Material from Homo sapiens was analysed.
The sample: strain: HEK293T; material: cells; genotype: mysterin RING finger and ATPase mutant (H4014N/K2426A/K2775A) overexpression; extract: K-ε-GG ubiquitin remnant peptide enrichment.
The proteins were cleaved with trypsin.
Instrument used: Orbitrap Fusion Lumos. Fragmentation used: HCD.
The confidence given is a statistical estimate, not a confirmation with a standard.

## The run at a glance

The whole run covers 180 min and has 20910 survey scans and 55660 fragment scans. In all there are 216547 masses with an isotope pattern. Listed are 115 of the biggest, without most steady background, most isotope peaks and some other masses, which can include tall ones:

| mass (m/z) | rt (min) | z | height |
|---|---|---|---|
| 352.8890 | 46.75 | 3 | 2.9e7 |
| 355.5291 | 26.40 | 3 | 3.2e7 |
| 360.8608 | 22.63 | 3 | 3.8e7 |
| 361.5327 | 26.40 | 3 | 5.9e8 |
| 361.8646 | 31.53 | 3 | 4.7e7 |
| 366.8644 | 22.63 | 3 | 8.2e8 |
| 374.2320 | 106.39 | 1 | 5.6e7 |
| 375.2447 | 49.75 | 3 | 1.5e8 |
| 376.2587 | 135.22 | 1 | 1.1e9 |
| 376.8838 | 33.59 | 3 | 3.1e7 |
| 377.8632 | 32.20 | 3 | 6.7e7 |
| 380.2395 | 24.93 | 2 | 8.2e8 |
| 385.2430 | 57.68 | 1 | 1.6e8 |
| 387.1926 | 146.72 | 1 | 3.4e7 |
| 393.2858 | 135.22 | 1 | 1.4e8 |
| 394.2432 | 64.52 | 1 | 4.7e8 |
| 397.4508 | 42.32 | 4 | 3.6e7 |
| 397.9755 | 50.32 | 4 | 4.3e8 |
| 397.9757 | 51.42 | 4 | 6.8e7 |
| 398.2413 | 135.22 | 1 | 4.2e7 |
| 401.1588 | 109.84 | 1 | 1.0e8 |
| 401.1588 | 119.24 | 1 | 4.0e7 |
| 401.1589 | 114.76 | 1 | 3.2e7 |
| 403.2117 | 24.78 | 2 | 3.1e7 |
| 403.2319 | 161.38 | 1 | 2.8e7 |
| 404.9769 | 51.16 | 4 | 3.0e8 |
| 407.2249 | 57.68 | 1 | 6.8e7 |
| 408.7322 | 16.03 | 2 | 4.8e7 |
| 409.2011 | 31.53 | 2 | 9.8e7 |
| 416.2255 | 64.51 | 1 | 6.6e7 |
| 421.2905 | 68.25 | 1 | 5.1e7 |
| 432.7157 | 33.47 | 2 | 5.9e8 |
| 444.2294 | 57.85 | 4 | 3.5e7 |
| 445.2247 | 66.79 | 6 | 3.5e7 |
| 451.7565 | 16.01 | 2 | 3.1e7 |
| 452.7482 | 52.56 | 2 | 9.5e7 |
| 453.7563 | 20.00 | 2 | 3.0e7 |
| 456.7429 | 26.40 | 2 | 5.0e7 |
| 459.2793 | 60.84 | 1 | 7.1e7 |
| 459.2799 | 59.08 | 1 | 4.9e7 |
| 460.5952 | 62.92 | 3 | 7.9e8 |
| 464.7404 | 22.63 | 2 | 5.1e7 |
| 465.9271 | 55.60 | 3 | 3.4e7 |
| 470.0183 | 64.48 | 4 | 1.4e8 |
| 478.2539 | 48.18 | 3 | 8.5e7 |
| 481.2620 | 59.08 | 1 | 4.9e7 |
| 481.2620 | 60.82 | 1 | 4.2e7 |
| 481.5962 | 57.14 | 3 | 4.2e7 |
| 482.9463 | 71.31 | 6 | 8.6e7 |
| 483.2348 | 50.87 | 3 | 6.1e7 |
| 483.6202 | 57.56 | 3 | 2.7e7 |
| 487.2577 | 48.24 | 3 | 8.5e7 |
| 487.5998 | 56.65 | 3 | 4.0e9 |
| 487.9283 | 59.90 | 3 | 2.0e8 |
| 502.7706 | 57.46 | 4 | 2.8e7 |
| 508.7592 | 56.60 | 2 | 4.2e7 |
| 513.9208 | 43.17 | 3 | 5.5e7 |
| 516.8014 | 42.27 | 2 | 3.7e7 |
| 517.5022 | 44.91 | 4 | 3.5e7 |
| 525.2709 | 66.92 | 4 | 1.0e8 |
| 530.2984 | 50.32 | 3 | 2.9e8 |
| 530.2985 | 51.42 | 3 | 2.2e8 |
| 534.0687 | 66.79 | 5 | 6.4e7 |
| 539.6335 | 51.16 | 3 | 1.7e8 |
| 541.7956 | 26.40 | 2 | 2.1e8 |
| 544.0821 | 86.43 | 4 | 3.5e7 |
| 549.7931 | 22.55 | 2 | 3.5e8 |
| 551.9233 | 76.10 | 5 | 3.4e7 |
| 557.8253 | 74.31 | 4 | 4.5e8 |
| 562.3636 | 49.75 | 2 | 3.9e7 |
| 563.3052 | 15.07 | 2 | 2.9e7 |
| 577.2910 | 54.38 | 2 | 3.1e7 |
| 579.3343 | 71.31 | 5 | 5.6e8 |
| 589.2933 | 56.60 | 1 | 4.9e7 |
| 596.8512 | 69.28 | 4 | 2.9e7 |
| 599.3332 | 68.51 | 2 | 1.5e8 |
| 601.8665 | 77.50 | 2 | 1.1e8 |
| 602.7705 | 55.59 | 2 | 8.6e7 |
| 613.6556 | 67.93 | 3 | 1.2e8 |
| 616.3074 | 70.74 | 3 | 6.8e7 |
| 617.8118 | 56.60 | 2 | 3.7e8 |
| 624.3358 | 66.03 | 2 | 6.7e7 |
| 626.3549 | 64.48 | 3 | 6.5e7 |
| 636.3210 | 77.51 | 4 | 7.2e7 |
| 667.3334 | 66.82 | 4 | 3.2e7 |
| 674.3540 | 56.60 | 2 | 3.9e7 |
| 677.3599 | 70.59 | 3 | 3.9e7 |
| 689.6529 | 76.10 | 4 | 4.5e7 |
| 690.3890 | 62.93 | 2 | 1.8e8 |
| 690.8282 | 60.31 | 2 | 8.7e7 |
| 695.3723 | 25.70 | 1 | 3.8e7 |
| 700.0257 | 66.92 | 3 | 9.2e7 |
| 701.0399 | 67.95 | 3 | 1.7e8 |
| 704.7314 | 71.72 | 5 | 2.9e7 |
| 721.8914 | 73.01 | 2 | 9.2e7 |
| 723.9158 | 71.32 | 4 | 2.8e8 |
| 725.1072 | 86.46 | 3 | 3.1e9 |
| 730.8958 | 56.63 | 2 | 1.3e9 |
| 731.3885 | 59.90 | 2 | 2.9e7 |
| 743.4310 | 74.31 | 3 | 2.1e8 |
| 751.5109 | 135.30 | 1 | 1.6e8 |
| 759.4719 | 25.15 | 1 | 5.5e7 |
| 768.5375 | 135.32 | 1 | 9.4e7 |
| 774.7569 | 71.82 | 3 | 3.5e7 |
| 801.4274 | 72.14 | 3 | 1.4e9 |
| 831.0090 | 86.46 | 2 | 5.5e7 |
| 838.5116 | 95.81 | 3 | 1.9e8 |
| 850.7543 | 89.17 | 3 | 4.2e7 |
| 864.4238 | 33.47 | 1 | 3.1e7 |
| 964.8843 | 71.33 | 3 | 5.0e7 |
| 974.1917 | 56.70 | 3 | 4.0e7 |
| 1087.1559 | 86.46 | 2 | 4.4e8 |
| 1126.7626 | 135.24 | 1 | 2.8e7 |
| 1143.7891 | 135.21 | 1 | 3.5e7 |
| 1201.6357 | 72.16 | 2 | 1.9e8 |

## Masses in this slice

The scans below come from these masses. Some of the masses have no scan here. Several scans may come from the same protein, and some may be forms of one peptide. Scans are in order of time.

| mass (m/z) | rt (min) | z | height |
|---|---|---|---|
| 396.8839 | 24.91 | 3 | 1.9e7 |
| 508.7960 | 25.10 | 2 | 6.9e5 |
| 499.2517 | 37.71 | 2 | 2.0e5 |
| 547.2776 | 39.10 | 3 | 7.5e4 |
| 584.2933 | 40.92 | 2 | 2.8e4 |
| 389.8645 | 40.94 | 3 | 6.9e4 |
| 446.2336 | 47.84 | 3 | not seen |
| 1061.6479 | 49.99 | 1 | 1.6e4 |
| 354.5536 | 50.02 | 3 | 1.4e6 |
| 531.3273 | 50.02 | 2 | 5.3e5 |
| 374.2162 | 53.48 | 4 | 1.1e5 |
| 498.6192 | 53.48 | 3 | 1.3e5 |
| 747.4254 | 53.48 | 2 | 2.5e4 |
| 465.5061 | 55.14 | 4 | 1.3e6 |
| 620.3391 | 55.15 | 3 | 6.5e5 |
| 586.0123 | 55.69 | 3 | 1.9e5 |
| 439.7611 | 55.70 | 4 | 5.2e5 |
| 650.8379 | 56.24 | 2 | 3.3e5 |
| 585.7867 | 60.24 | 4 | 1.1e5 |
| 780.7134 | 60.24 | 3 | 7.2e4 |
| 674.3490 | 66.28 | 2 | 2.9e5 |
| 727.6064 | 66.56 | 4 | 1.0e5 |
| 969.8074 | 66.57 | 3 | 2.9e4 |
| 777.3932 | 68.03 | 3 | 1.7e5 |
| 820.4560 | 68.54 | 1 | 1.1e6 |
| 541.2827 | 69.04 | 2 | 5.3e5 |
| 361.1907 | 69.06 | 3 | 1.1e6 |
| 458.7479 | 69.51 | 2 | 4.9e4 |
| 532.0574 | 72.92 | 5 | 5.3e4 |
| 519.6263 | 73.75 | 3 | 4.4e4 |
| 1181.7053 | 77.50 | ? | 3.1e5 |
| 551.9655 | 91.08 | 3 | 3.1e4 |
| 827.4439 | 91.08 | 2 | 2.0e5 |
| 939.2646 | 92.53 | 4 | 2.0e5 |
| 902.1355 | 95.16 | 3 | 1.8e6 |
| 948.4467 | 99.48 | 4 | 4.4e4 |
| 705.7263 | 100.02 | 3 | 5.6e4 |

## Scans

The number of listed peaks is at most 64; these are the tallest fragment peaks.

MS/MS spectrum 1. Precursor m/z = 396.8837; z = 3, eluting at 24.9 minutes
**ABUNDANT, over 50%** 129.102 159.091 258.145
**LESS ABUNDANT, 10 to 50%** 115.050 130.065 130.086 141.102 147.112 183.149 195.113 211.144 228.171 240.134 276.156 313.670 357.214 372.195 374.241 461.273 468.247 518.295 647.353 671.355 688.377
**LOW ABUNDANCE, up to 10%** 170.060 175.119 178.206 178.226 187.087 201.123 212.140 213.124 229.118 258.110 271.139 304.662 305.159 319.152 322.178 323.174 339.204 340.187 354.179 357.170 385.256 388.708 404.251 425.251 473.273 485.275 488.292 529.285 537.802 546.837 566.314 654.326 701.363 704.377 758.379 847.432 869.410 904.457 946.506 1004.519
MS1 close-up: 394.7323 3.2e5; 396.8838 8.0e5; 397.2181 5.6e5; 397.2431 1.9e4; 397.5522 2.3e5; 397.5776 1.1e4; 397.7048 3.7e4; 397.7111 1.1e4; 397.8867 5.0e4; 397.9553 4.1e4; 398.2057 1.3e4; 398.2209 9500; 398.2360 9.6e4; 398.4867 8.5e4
Proposed sequence: unidentified

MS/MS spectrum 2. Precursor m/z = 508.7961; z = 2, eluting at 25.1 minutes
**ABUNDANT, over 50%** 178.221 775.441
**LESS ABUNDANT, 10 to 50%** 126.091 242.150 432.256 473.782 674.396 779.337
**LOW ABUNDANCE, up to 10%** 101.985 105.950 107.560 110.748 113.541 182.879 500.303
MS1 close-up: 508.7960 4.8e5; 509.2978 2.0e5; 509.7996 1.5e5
Proposed sequence: LQTRK(gg)EK
Certainty: 0.60
Alternatives: LQTRKEK(gg) 0.25
Localization is not certain.
Source protein: Proliferation marker protein Ki-67 (MKI67, P46013) (or a close relative)
Identified fragments for the leading candidate:
  775.441 y5
  674.396 y4
  242.150 b2

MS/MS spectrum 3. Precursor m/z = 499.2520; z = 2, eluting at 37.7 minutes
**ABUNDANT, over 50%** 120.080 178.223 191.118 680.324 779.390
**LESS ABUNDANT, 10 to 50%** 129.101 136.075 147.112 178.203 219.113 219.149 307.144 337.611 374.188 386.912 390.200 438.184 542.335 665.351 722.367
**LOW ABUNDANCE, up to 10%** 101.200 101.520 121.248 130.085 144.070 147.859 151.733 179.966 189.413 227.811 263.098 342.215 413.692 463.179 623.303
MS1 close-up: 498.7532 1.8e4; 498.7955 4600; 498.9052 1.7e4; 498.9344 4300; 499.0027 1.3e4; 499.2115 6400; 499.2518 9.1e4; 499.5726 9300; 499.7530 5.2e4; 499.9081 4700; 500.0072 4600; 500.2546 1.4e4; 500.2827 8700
Proposed sequence: AFVK(gg)MC(cam)K
Certainty: 0.99
Alternatives: n/a
Source protein: Hsc70-interacting protein (ST13, P50502) (or a close relative)
Identified fragments:
  779.390 y5
  191.118 a2
  680.324 y4
  120.080 immonium F
  219.113 b2
  438.184 y3
  307.144 y2
  147.112 y1
  390.200 y5++
  129.101 y1-H2O
  374.188 int K(gg)M
  342.215 int VK(gg)
  130.085 y1-NH3

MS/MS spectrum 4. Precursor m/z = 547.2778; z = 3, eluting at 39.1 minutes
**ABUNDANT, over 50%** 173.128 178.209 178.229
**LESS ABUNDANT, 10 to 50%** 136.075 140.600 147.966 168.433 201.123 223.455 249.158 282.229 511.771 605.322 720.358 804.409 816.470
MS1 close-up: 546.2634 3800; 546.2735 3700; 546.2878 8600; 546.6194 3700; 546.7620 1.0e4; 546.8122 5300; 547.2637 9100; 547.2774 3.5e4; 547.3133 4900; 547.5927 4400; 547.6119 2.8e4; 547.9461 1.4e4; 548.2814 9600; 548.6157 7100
Proposed sequence: TVTEYK(gg)IDEDGKK
Certainty: 0.50
Alternatives: TVTEYKIDEDGK(gg)K 0.05
Localization is not certain.
Source protein: Eukaryotic translation initiation factor 3 subunit G (EIF3G, O75821), if the peptide is right
Identified fragments for the leading candidate:
  173.128 a2
  804.409 y7
  720.358 y11++
  201.123 b2
  136.075 immonium Y

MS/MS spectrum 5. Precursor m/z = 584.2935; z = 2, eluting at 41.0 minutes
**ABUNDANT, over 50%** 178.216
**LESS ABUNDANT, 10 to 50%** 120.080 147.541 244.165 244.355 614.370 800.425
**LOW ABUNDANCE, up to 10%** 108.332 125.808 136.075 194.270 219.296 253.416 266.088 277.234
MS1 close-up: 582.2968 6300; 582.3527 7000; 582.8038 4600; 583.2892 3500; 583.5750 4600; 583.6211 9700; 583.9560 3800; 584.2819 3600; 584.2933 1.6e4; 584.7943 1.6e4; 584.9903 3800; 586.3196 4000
Proposed sequence: YGFGEAGK(gg)PK
Certainty: 0.90
Alternatives: n/a
Source protein: Peptidyl-prolyl cis-trans isomerase FKBP5 (FKBP5, Q13451)
Identified fragments:
  120.080 immonium F
  614.370 y5
  800.425 y7
  244.165 y2
  136.075 immonium Y

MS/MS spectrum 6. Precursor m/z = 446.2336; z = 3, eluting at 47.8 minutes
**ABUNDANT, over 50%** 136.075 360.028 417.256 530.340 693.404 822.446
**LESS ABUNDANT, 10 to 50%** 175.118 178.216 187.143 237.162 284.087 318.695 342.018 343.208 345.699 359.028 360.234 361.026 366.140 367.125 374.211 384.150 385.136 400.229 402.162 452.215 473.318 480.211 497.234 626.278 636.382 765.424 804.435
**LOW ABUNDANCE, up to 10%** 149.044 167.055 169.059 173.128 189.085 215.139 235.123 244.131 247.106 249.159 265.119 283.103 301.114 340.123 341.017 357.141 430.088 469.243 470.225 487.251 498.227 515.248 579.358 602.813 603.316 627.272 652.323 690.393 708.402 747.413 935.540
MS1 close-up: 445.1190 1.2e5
Proposed sequence: QGDTIEYLK(gg)R
Certainty: 0.99
Alternatives: n/a
Source protein: Transmembrane protein 192 (TMEM192, Q8IY95)
Identified fragments:
  693.404 y4
  530.340 y3
  136.075 immonium Y
  822.446 y5
  417.256 y2
  385.136 b4-NH3
  175.118 y1
  384.150 b4-H2O
  402.162 b4
  626.278 b6-H2O
  804.435 y5-H2O
  497.234 b5-H2O
  187.143 int TI-CO
  400.229 y2-NH3
  284.087 b3-NH3
  215.139 int TI
  169.059 b2-NH3
  301.114 b3
  487.251 a5
  515.248 b5
  283.103 b3-H2O

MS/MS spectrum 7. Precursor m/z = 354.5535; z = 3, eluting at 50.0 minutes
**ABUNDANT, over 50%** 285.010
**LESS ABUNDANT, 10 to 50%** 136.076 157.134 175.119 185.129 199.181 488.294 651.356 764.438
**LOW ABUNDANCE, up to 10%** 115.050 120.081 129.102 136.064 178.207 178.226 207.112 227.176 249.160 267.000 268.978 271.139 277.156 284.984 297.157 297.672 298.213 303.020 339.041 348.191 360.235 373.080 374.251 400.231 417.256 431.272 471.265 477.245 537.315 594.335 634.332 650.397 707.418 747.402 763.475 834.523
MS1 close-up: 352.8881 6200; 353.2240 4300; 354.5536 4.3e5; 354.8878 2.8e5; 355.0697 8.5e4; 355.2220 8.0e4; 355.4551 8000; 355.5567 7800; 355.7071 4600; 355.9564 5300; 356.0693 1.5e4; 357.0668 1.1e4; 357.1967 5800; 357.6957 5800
Proposed sequence: LAILYAK(gg)R
Certainty: 0.99
Alternatives: n/a
Source protein: Hsc70-interacting protein (ST13, P50502) (or a close relative)
Identified fragments:
  157.134 a2
  651.356 y4
  764.438 y5
  488.294 y3
  136.076 immonium Y
  185.129 b2
  175.119 y1
  199.181 int IL-CO
  417.256 y2
  249.160 int LY-CO
  298.213 b3
  400.231 y2-NH3
  634.332 y4-NH3
  227.176 int IL
  471.265 y3-NH3
  477.245 int YAK(gg)
  277.156 int LY
  348.191 int LYA

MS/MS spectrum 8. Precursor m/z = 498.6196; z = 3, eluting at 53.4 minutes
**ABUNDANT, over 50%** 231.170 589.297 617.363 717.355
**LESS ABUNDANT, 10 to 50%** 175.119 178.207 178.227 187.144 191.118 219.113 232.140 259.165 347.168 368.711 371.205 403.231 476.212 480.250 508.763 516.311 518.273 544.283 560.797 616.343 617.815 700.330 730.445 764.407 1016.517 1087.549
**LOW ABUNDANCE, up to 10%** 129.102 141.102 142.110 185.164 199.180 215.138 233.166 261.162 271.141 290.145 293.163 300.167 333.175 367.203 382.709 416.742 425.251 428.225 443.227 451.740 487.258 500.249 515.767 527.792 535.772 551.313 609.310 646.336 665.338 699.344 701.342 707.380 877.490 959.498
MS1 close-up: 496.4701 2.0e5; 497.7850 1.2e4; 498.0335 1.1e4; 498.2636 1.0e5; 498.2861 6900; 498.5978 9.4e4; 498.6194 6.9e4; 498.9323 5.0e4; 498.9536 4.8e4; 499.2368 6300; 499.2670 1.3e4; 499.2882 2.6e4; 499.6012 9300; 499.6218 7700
Proposed sequence: LK(gg)HGDVITIIDR
Certainty: 0.99
Alternatives: n/a
Source protein: Proliferation marker protein Ki-67 (MKI67, P46013)
Identified fragments:
  617.363 y5
  764.407 b6
  403.231 y3
  516.311 y4
  175.119 y1
  730.445 y6
  382.709 b6++
  665.338 b5
  877.490 b7
  290.145 y2
  333.175 b5++

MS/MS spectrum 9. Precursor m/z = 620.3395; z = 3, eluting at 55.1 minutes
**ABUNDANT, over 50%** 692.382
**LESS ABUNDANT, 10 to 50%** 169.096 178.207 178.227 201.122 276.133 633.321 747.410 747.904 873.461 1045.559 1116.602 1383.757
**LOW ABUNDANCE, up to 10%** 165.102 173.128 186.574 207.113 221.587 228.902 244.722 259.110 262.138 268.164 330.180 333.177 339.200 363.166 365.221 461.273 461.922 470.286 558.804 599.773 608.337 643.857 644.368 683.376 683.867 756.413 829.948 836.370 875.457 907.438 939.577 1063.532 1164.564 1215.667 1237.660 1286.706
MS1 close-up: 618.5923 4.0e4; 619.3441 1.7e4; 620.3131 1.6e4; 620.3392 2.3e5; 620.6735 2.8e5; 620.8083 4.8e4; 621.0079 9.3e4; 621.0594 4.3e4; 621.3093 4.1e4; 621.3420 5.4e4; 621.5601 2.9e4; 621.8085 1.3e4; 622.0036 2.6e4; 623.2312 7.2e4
Proposed sequence: ISFQPAVAGIK(gg)GDKADK
Certainty: 0.99
Alternatives: n/a
Source protein: Integral membrane protein 2C (ITM2C, Q9NQX7)
Identified fragments:
  692.382 y13++
  1116.602 y10
  1383.757 y13
  747.904 y14-NH3++
  1045.559 y9
  873.461 y16++
  276.133 int FQ
  201.122 b2
  633.321 y6
  747.410 y14-H2O++
  169.096 int PA
  1215.667 y11
  173.128 a2
  875.457 y7
  268.164 int PAV
  608.337 y11++
  330.180 b3-H2O
  829.948 y15++
  339.200 int PAVA
  558.804 y10++
  461.273 y4
  262.138 y2
  683.867 y13-NH3++
  1286.706 y12
  333.177 y3
  363.166 int SFQ
  756.413 y14++
  643.857 y12++
  683.376 y13-H2O++

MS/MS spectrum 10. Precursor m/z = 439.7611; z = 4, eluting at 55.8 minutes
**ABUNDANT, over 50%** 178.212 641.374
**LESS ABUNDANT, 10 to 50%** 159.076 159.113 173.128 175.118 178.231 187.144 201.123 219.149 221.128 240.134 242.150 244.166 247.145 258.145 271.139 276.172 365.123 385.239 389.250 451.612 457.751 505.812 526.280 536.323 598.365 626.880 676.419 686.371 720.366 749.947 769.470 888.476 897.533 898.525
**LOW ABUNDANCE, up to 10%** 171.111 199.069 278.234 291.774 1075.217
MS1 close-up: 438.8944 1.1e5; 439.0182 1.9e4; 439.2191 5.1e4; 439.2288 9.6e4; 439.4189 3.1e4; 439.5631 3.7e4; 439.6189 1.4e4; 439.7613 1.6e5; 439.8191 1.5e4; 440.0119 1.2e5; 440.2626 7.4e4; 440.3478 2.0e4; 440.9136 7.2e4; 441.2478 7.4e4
Proposed sequence: ASVFVK(gg)LQKPNAAIR
Certainty: 0.99
Alternatives: n/a
Source protein: Hsc70-interacting protein (ST13, P50502) (or a close relative)
Identified fragments:
  641.374 y6
  626.880 y10++
  769.470 y7
  749.947 y12++
  240.134 b3-H2O
  676.419 y11++
  505.812 y9++
  897.533 y8
  159.076 b2
  385.239 y7++
  175.118 y1
  258.145 b3

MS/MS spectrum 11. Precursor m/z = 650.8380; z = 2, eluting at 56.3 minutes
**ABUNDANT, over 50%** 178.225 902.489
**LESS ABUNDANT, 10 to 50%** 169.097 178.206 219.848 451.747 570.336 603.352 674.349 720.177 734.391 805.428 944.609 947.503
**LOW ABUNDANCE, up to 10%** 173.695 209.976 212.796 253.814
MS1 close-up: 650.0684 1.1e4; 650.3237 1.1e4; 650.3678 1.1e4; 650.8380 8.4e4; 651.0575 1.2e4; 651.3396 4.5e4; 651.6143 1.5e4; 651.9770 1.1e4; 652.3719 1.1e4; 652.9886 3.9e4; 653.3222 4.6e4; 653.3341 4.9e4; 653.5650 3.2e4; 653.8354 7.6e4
Proposed sequence: (pyro)-QSSLPAMSK(gg)VR
Certainty: 0.90
Alternatives: n/a
Source protein: Protein wntless homolog (WLS, Q5T9L3)
Identified fragments:
  451.747 y7++
  805.428 y6
  603.352 y4
  734.391 y5
  169.097 int PA

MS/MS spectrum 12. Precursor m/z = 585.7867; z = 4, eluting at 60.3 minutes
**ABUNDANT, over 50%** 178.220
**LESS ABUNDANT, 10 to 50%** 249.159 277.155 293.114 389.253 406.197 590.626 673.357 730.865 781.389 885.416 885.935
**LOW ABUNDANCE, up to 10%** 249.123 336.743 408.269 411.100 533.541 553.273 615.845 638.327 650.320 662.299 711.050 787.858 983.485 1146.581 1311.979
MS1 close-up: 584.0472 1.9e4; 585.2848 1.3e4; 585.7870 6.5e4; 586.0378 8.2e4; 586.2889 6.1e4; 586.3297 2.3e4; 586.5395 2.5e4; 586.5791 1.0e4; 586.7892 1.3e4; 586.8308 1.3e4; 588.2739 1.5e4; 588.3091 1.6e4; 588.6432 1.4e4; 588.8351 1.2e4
Proposed sequence: IYEFPETDDEEENKLVK(gg)K
Certainty: 0.90
Alternatives: n/a
Source protein: Septin-7 (SEPTIN7, Q16181)
Identified fragments:
  781.389 y12++
  730.865 y11++
  406.197 b3
  673.357 y10++
  249.159 a2
  277.155 b2
  389.253 y2
  293.114 int YE
  885.935 y14-NH3++
  553.273 b4
  650.320 b5
  615.845 y9++

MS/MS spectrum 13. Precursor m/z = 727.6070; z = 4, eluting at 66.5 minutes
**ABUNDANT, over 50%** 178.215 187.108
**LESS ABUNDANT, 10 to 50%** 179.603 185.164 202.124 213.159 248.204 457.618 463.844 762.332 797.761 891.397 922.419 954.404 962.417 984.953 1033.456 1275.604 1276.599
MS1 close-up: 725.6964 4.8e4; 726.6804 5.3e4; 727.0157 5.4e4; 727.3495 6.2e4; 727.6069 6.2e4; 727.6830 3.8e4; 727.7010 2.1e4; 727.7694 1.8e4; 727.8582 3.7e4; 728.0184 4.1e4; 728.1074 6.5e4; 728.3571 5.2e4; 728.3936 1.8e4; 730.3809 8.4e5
Proposed sequence: DVYVDSKDPVSSLQVK(gg)AAETC(cam)QEPK
Certainty: 0.85
Alternatives: n/a
Source protein: NADH dehydrogenase [ubiquinone] 1 alpha subcomplex assembly factor 4 (NDUFAF4, Q9P032)
Identified fragments:
  187.108 y3++
  1033.456 y9
  1276.599 y10 13C
  1275.604 y10
  922.419 b8
  962.417 y8
  762.332 y6
  891.397 y7

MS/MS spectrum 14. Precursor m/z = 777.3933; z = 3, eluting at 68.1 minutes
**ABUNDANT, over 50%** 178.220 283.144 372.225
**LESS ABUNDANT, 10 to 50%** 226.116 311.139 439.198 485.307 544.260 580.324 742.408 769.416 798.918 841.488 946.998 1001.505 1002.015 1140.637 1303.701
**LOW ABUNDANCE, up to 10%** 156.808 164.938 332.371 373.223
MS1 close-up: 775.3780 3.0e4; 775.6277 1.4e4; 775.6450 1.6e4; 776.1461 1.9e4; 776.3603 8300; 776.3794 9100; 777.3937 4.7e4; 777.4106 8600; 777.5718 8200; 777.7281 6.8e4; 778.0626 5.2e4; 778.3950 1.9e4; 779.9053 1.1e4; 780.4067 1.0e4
Proposed sequence: FYQASTSELYGK(gg)VQEIPQK
Certainty: 0.90
Alternatives: n/a
Source protein: GDP-mannose 4,6 dehydratase (GMDS, O60547)
Identified fragments:
  372.225 y3
  283.144 a2
  1140.637 y9
  1303.701 y10
  439.198 b3
  742.408 y6
  1002.015 y17-NH3++
  311.139 b2
  485.307 y4
  226.116 int PQ

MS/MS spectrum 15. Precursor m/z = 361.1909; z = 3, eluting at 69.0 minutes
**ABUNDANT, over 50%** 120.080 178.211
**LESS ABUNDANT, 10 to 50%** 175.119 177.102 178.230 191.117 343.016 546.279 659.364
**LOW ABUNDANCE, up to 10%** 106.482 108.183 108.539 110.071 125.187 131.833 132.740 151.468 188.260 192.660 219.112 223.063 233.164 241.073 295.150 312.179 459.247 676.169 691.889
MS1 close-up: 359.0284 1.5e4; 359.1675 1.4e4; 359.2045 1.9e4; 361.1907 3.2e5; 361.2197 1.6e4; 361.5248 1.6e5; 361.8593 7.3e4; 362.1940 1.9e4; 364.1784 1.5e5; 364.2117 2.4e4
Proposed sequence: GFAFISFHR
Certainty: 0.99
Alternatives: n/a
Source protein: Eukaryotic translation initiation factor 3 subunit G (EIF3G, O75821)
Identified fragments:
  120.080 immonium F
  177.102 a2
  546.279 y4
  191.117 int FA-CO
  659.364 y5
  175.119 y1
  219.112 int FA
  459.247 y3
  312.179 y2
  295.150 y2-NH3
  110.071 immonium H

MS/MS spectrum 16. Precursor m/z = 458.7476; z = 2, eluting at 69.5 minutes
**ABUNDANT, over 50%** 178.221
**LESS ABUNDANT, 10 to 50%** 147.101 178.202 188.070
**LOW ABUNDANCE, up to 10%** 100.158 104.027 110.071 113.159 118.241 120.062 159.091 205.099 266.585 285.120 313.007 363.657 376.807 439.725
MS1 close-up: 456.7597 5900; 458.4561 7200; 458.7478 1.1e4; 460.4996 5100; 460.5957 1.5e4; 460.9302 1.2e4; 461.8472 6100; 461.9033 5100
Proposed sequence: no peptide assigned

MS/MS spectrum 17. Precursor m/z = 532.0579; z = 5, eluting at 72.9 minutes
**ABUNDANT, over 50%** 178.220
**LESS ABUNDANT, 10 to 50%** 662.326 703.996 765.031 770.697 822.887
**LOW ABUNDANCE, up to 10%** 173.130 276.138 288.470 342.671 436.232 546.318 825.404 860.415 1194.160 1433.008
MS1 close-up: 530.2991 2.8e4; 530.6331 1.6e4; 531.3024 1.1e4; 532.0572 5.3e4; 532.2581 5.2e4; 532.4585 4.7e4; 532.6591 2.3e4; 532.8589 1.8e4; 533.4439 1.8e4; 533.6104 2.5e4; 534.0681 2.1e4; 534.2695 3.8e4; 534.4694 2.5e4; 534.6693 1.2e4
Proposed sequence: GAFASLSELHC(cam)DK(gg)LHVDPENFR
Certainty: 0.60
Alternatives: n/a
Source protein: Hemoglobin fetal subunit beta (P02081, Bos taurus) (or a close relative), a common contaminant, if the peptide is right
Identified fragments:
  703.996 y16+++
  662.326 y5
  770.697 y18+++
  436.232 y3
  276.138 b3

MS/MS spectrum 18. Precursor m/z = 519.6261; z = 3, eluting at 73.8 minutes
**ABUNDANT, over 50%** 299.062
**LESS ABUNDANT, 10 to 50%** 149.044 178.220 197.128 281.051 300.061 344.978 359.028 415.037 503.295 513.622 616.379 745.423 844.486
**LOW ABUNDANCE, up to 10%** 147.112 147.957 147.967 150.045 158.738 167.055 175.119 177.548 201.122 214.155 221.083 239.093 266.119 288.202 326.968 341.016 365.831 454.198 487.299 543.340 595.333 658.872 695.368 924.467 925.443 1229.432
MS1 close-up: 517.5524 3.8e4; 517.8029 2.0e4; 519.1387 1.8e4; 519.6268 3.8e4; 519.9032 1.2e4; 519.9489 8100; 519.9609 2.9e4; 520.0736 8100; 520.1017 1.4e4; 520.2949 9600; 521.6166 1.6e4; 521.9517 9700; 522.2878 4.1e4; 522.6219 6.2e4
Proposed sequence: QLDDLKVELSQLR
Certainty: 0.99
Alternatives: n/a
Source protein: Large ribosomal subunit protein uL29 (RPL35, P42766)
Identified fragments:
  745.423 y6
  503.295 y4
  616.379 y5
  844.486 y7
  513.622 precursor-H2O+++
  214.155 a2
  288.202 y2
  454.198 b4-H2O
  924.467 b8-NH3
  543.340 y9++
  695.368 b6-H2O
  175.119 y1

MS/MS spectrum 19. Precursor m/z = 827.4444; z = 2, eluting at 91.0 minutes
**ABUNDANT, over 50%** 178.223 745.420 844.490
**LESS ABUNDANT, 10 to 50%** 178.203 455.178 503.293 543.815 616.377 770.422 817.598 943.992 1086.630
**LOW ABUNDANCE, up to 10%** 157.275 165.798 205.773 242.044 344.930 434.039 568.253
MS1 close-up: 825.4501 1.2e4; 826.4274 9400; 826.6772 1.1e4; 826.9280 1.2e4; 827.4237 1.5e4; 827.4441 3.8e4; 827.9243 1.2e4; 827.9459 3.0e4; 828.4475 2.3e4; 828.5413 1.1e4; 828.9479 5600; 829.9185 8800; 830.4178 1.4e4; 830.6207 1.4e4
Relative to scan 18, this peptide measures about 97.02 Da heavier. Shared peaks include that scan's y4, y5, y6 and y7.
Proposed sequence: (pyro)-QLDDLK(gg)VELSQLR
Certainty: 0.99
Alternatives: n/a
Source protein: Large ribosomal subunit protein uL29 (RPL35, P42766)
Identified fragments:
  844.490 y7
  745.420 y6
  455.178 b4
  1086.630 y8
  503.293 y4
  616.377 y5
  543.815 y8++
  568.253 b5

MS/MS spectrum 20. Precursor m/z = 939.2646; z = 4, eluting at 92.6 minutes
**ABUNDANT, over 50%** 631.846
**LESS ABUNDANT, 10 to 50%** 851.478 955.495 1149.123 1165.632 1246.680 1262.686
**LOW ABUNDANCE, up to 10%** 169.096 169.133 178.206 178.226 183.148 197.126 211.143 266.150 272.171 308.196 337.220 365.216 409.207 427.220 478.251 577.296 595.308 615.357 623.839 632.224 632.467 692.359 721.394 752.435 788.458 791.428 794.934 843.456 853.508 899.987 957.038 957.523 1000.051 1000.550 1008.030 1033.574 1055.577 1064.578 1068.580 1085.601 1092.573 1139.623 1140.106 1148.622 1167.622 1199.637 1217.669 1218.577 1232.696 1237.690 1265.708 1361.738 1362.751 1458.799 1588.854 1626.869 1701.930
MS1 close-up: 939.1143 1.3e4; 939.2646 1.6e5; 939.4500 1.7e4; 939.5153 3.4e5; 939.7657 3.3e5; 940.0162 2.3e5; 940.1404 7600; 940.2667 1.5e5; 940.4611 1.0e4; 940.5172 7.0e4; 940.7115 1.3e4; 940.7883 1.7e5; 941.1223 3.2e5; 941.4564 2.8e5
Proposed sequence: KPVAGALDVSFNK(gg)FIPLSEPAPVPPIPNEQQLAR
Certainty: 0.85
Alternatives: n/a
Source protein: COP9 signalosome complex subunit 8 (COPS8, Q99627)
Identified fragments:
  631.846 y11++
  1262.686 y11
  955.495 y8
  1149.123 b21++ 13C
  1165.632 y10
  851.478 b15++
  1246.680 b23++
  1148.622 b21++
  1701.930 b15
  1064.578 b19++
  478.251 y8++
  308.196 b3-NH3
  595.308 int PLSEPA
  1458.799 y13
  365.216 int PAPV
  1140.106 b21-NH3++
  1000.550 b18++ 13C
  752.435 b8
  1068.580 y9
  1085.601 b11
  721.394 b13++
  1139.623 b21-H2O++
  266.150 int PAP
  1000.051 b18++
  615.357 y5
  1237.690 b23-H2O++
  1055.577 b19-H2O++
  211.143 int IP
  183.148 int IP-CO
  1199.637 b12
  1588.854 b14
  794.934 b14++
  899.987 b16++
  1362.751 y12 13C
  427.220 int PLSE
  1361.738 y12
  169.096 int PA

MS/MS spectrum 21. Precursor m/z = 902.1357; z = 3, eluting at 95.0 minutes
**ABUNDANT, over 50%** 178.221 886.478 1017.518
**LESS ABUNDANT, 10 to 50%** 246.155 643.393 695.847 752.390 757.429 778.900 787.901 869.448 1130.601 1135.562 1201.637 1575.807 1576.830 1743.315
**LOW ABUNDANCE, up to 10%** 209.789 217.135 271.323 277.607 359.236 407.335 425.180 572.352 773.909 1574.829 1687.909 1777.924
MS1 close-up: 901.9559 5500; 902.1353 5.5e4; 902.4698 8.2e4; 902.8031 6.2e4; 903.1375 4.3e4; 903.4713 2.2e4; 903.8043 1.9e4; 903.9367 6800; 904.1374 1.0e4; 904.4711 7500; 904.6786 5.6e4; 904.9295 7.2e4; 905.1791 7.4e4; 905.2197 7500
Proposed sequence: unknown

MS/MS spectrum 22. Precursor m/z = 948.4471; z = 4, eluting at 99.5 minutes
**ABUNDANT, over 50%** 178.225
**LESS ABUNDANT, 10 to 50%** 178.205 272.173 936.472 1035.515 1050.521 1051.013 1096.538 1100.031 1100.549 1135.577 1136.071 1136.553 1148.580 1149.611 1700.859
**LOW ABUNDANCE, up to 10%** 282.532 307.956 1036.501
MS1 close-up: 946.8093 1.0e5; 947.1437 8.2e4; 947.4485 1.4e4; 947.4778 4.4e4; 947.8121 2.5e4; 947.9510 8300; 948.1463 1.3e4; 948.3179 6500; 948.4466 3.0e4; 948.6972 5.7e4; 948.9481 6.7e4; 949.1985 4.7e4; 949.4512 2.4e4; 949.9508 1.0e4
Proposed sequence: GDFDAC(cam)EELIEK(gg)AVNDGLFNQYISQQEYKPR
Certainty: 0.60
Alternatives: n/a
Source protein: Muskelin (MKLN1, Q9UL63), if the peptide is right
Identified fragments:
  1051.013 y17++ 13C
  1136.071 y19++ 13C
  1050.521 y17++
  1035.515 y8
  1135.577 y19++
  1700.859 y13
  1100.031 y18++
  272.173 y2

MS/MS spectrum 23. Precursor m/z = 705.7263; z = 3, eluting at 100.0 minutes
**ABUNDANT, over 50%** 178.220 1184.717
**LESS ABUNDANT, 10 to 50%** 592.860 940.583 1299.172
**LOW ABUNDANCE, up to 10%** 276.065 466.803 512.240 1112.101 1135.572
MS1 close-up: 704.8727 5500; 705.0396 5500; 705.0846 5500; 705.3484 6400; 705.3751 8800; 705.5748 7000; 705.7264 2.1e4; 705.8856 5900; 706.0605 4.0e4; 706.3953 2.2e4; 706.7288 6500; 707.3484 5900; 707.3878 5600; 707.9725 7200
Proposed sequence: DC(cam)TSALALVPFSIK(gg)PLLR
Certainty: 0.60
Alternatives: n/a
Source protein: Mitochondrial import receptor subunit TOM34 (TOMM34, Q15785), if the peptide is right
Identified fragments:
  1184.717 y9
  592.860 y9++
  940.583 y7
  276.065 b2

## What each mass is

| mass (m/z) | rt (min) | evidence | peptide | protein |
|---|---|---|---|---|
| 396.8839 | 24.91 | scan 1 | not assigned | - |
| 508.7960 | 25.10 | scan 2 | LQTRK(gg)EK (site uncertain) | MKI67 (or a close relative) |
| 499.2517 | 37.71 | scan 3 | AFVK(gg)MC(cam)K | ST13 (or a close relative) |
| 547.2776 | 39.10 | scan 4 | TVTEYK(gg)IDEDGKK (uncertain) | EIF3G, if the peptide is right |
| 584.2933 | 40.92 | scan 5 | YGFGEAGK(gg)PK | FKBP5 |
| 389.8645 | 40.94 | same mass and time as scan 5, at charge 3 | YGFGEAGK(gg)PK | FKBP5 |
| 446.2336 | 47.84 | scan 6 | QGDTIEYLK(gg)R | TMEM192 |
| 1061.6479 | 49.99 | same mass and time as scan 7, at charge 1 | LAILYAK(gg)R | ST13 (or a close relative) |
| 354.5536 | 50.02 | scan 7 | LAILYAK(gg)R | ST13 (or a close relative) |
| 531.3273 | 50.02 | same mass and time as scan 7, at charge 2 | LAILYAK(gg)R | ST13 (or a close relative) |
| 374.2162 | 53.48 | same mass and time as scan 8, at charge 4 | LK(gg)HGDVITIIDR | MKI67 |
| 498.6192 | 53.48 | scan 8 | LK(gg)HGDVITIIDR | MKI67 |
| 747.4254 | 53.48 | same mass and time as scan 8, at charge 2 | LK(gg)HGDVITIIDR | MKI67 |
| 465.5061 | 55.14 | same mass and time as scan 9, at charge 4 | ISFQPAVAGIK(gg)GDKADK | ITM2C |
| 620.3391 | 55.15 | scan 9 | ISFQPAVAGIK(gg)GDKADK | ITM2C |
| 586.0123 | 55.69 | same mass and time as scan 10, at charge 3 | ASVFVK(gg)LQKPNAAIR | ST13 (or a close relative) |
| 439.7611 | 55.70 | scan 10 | ASVFVK(gg)LQKPNAAIR | ST13 (or a close relative) |
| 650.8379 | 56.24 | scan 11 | (pyro)-QSSLPAMSK(gg)VR | WLS |
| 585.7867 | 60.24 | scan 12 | IYEFPETDDEEENKLVK(gg)K | SEPTIN7 |
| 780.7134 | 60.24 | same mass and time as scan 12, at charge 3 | IYEFPETDDEEENKLVK(gg)K | SEPTIN7 |
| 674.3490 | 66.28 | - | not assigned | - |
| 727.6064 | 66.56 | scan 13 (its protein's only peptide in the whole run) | DVYVDSKDPVSSLQVK(gg)AAETC(cam)QEPK | NDUFAF4 (rests on one peptide) |
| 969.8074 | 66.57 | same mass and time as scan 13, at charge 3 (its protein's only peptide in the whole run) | DVYVDSKDPVSSLQVK(gg)AAETC(cam)QEPK | NDUFAF4 (rests on one peptide) |
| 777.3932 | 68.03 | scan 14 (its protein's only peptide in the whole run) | FYQASTSELYGK(gg)VQEIPQK | GMDS (rests on one peptide) |
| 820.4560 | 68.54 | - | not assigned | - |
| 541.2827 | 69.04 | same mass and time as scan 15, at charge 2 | GFAFISFHR | EIF3G |
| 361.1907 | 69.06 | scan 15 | GFAFISFHR | EIF3G |
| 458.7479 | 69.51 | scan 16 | not assigned | - |
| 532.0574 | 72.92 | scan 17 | GAFASLSELHC(cam)DK(gg)LHVDPENFR (uncertain) | Hemoglobin fetal subunit beta (P02081) of Bos taurus (or a close relative), a contaminant, if the peptide is right |
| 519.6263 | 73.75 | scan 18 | QLDDLKVELSQLR | RPL35 |
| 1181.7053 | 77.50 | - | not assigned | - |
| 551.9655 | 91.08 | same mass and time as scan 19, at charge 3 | (pyro)-QLDDLK(gg)VELSQLR | RPL35 |
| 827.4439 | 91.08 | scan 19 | (pyro)-QLDDLK(gg)VELSQLR | RPL35 |
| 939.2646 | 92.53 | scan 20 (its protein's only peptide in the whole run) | KPVAGALDVSFNK(gg)FIPLSEPAPVPPIPNEQQLAR | COPS8 (rests on one peptide) |
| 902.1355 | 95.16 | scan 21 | not assigned | - |
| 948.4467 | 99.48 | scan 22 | GDFDAC(cam)EELIEK(gg)AVNDGLFNQYISQQEYKPR (uncertain) | MKLN1, if the peptide is right |
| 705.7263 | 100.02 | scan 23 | DC(cam)TSALALVPFSIK(gg)PLLR (uncertain) | TOMM34, if the peptide is right |

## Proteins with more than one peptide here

- Scans 2 and 8: 2 peptides of Proliferation marker protein Ki-67 (MKI67, P46013). These scans cover residues 82-93 and 1819-1825 of its 3256 residues. 1 of the peptides could also come from a close relative.
- Scans 3, 7 and 10: 3 peptides of Hsc70-interacting protein (ST13, P50502). These scans cover residues 11-17 and 147-169 of its 369 residues. Each could also come from a close relative.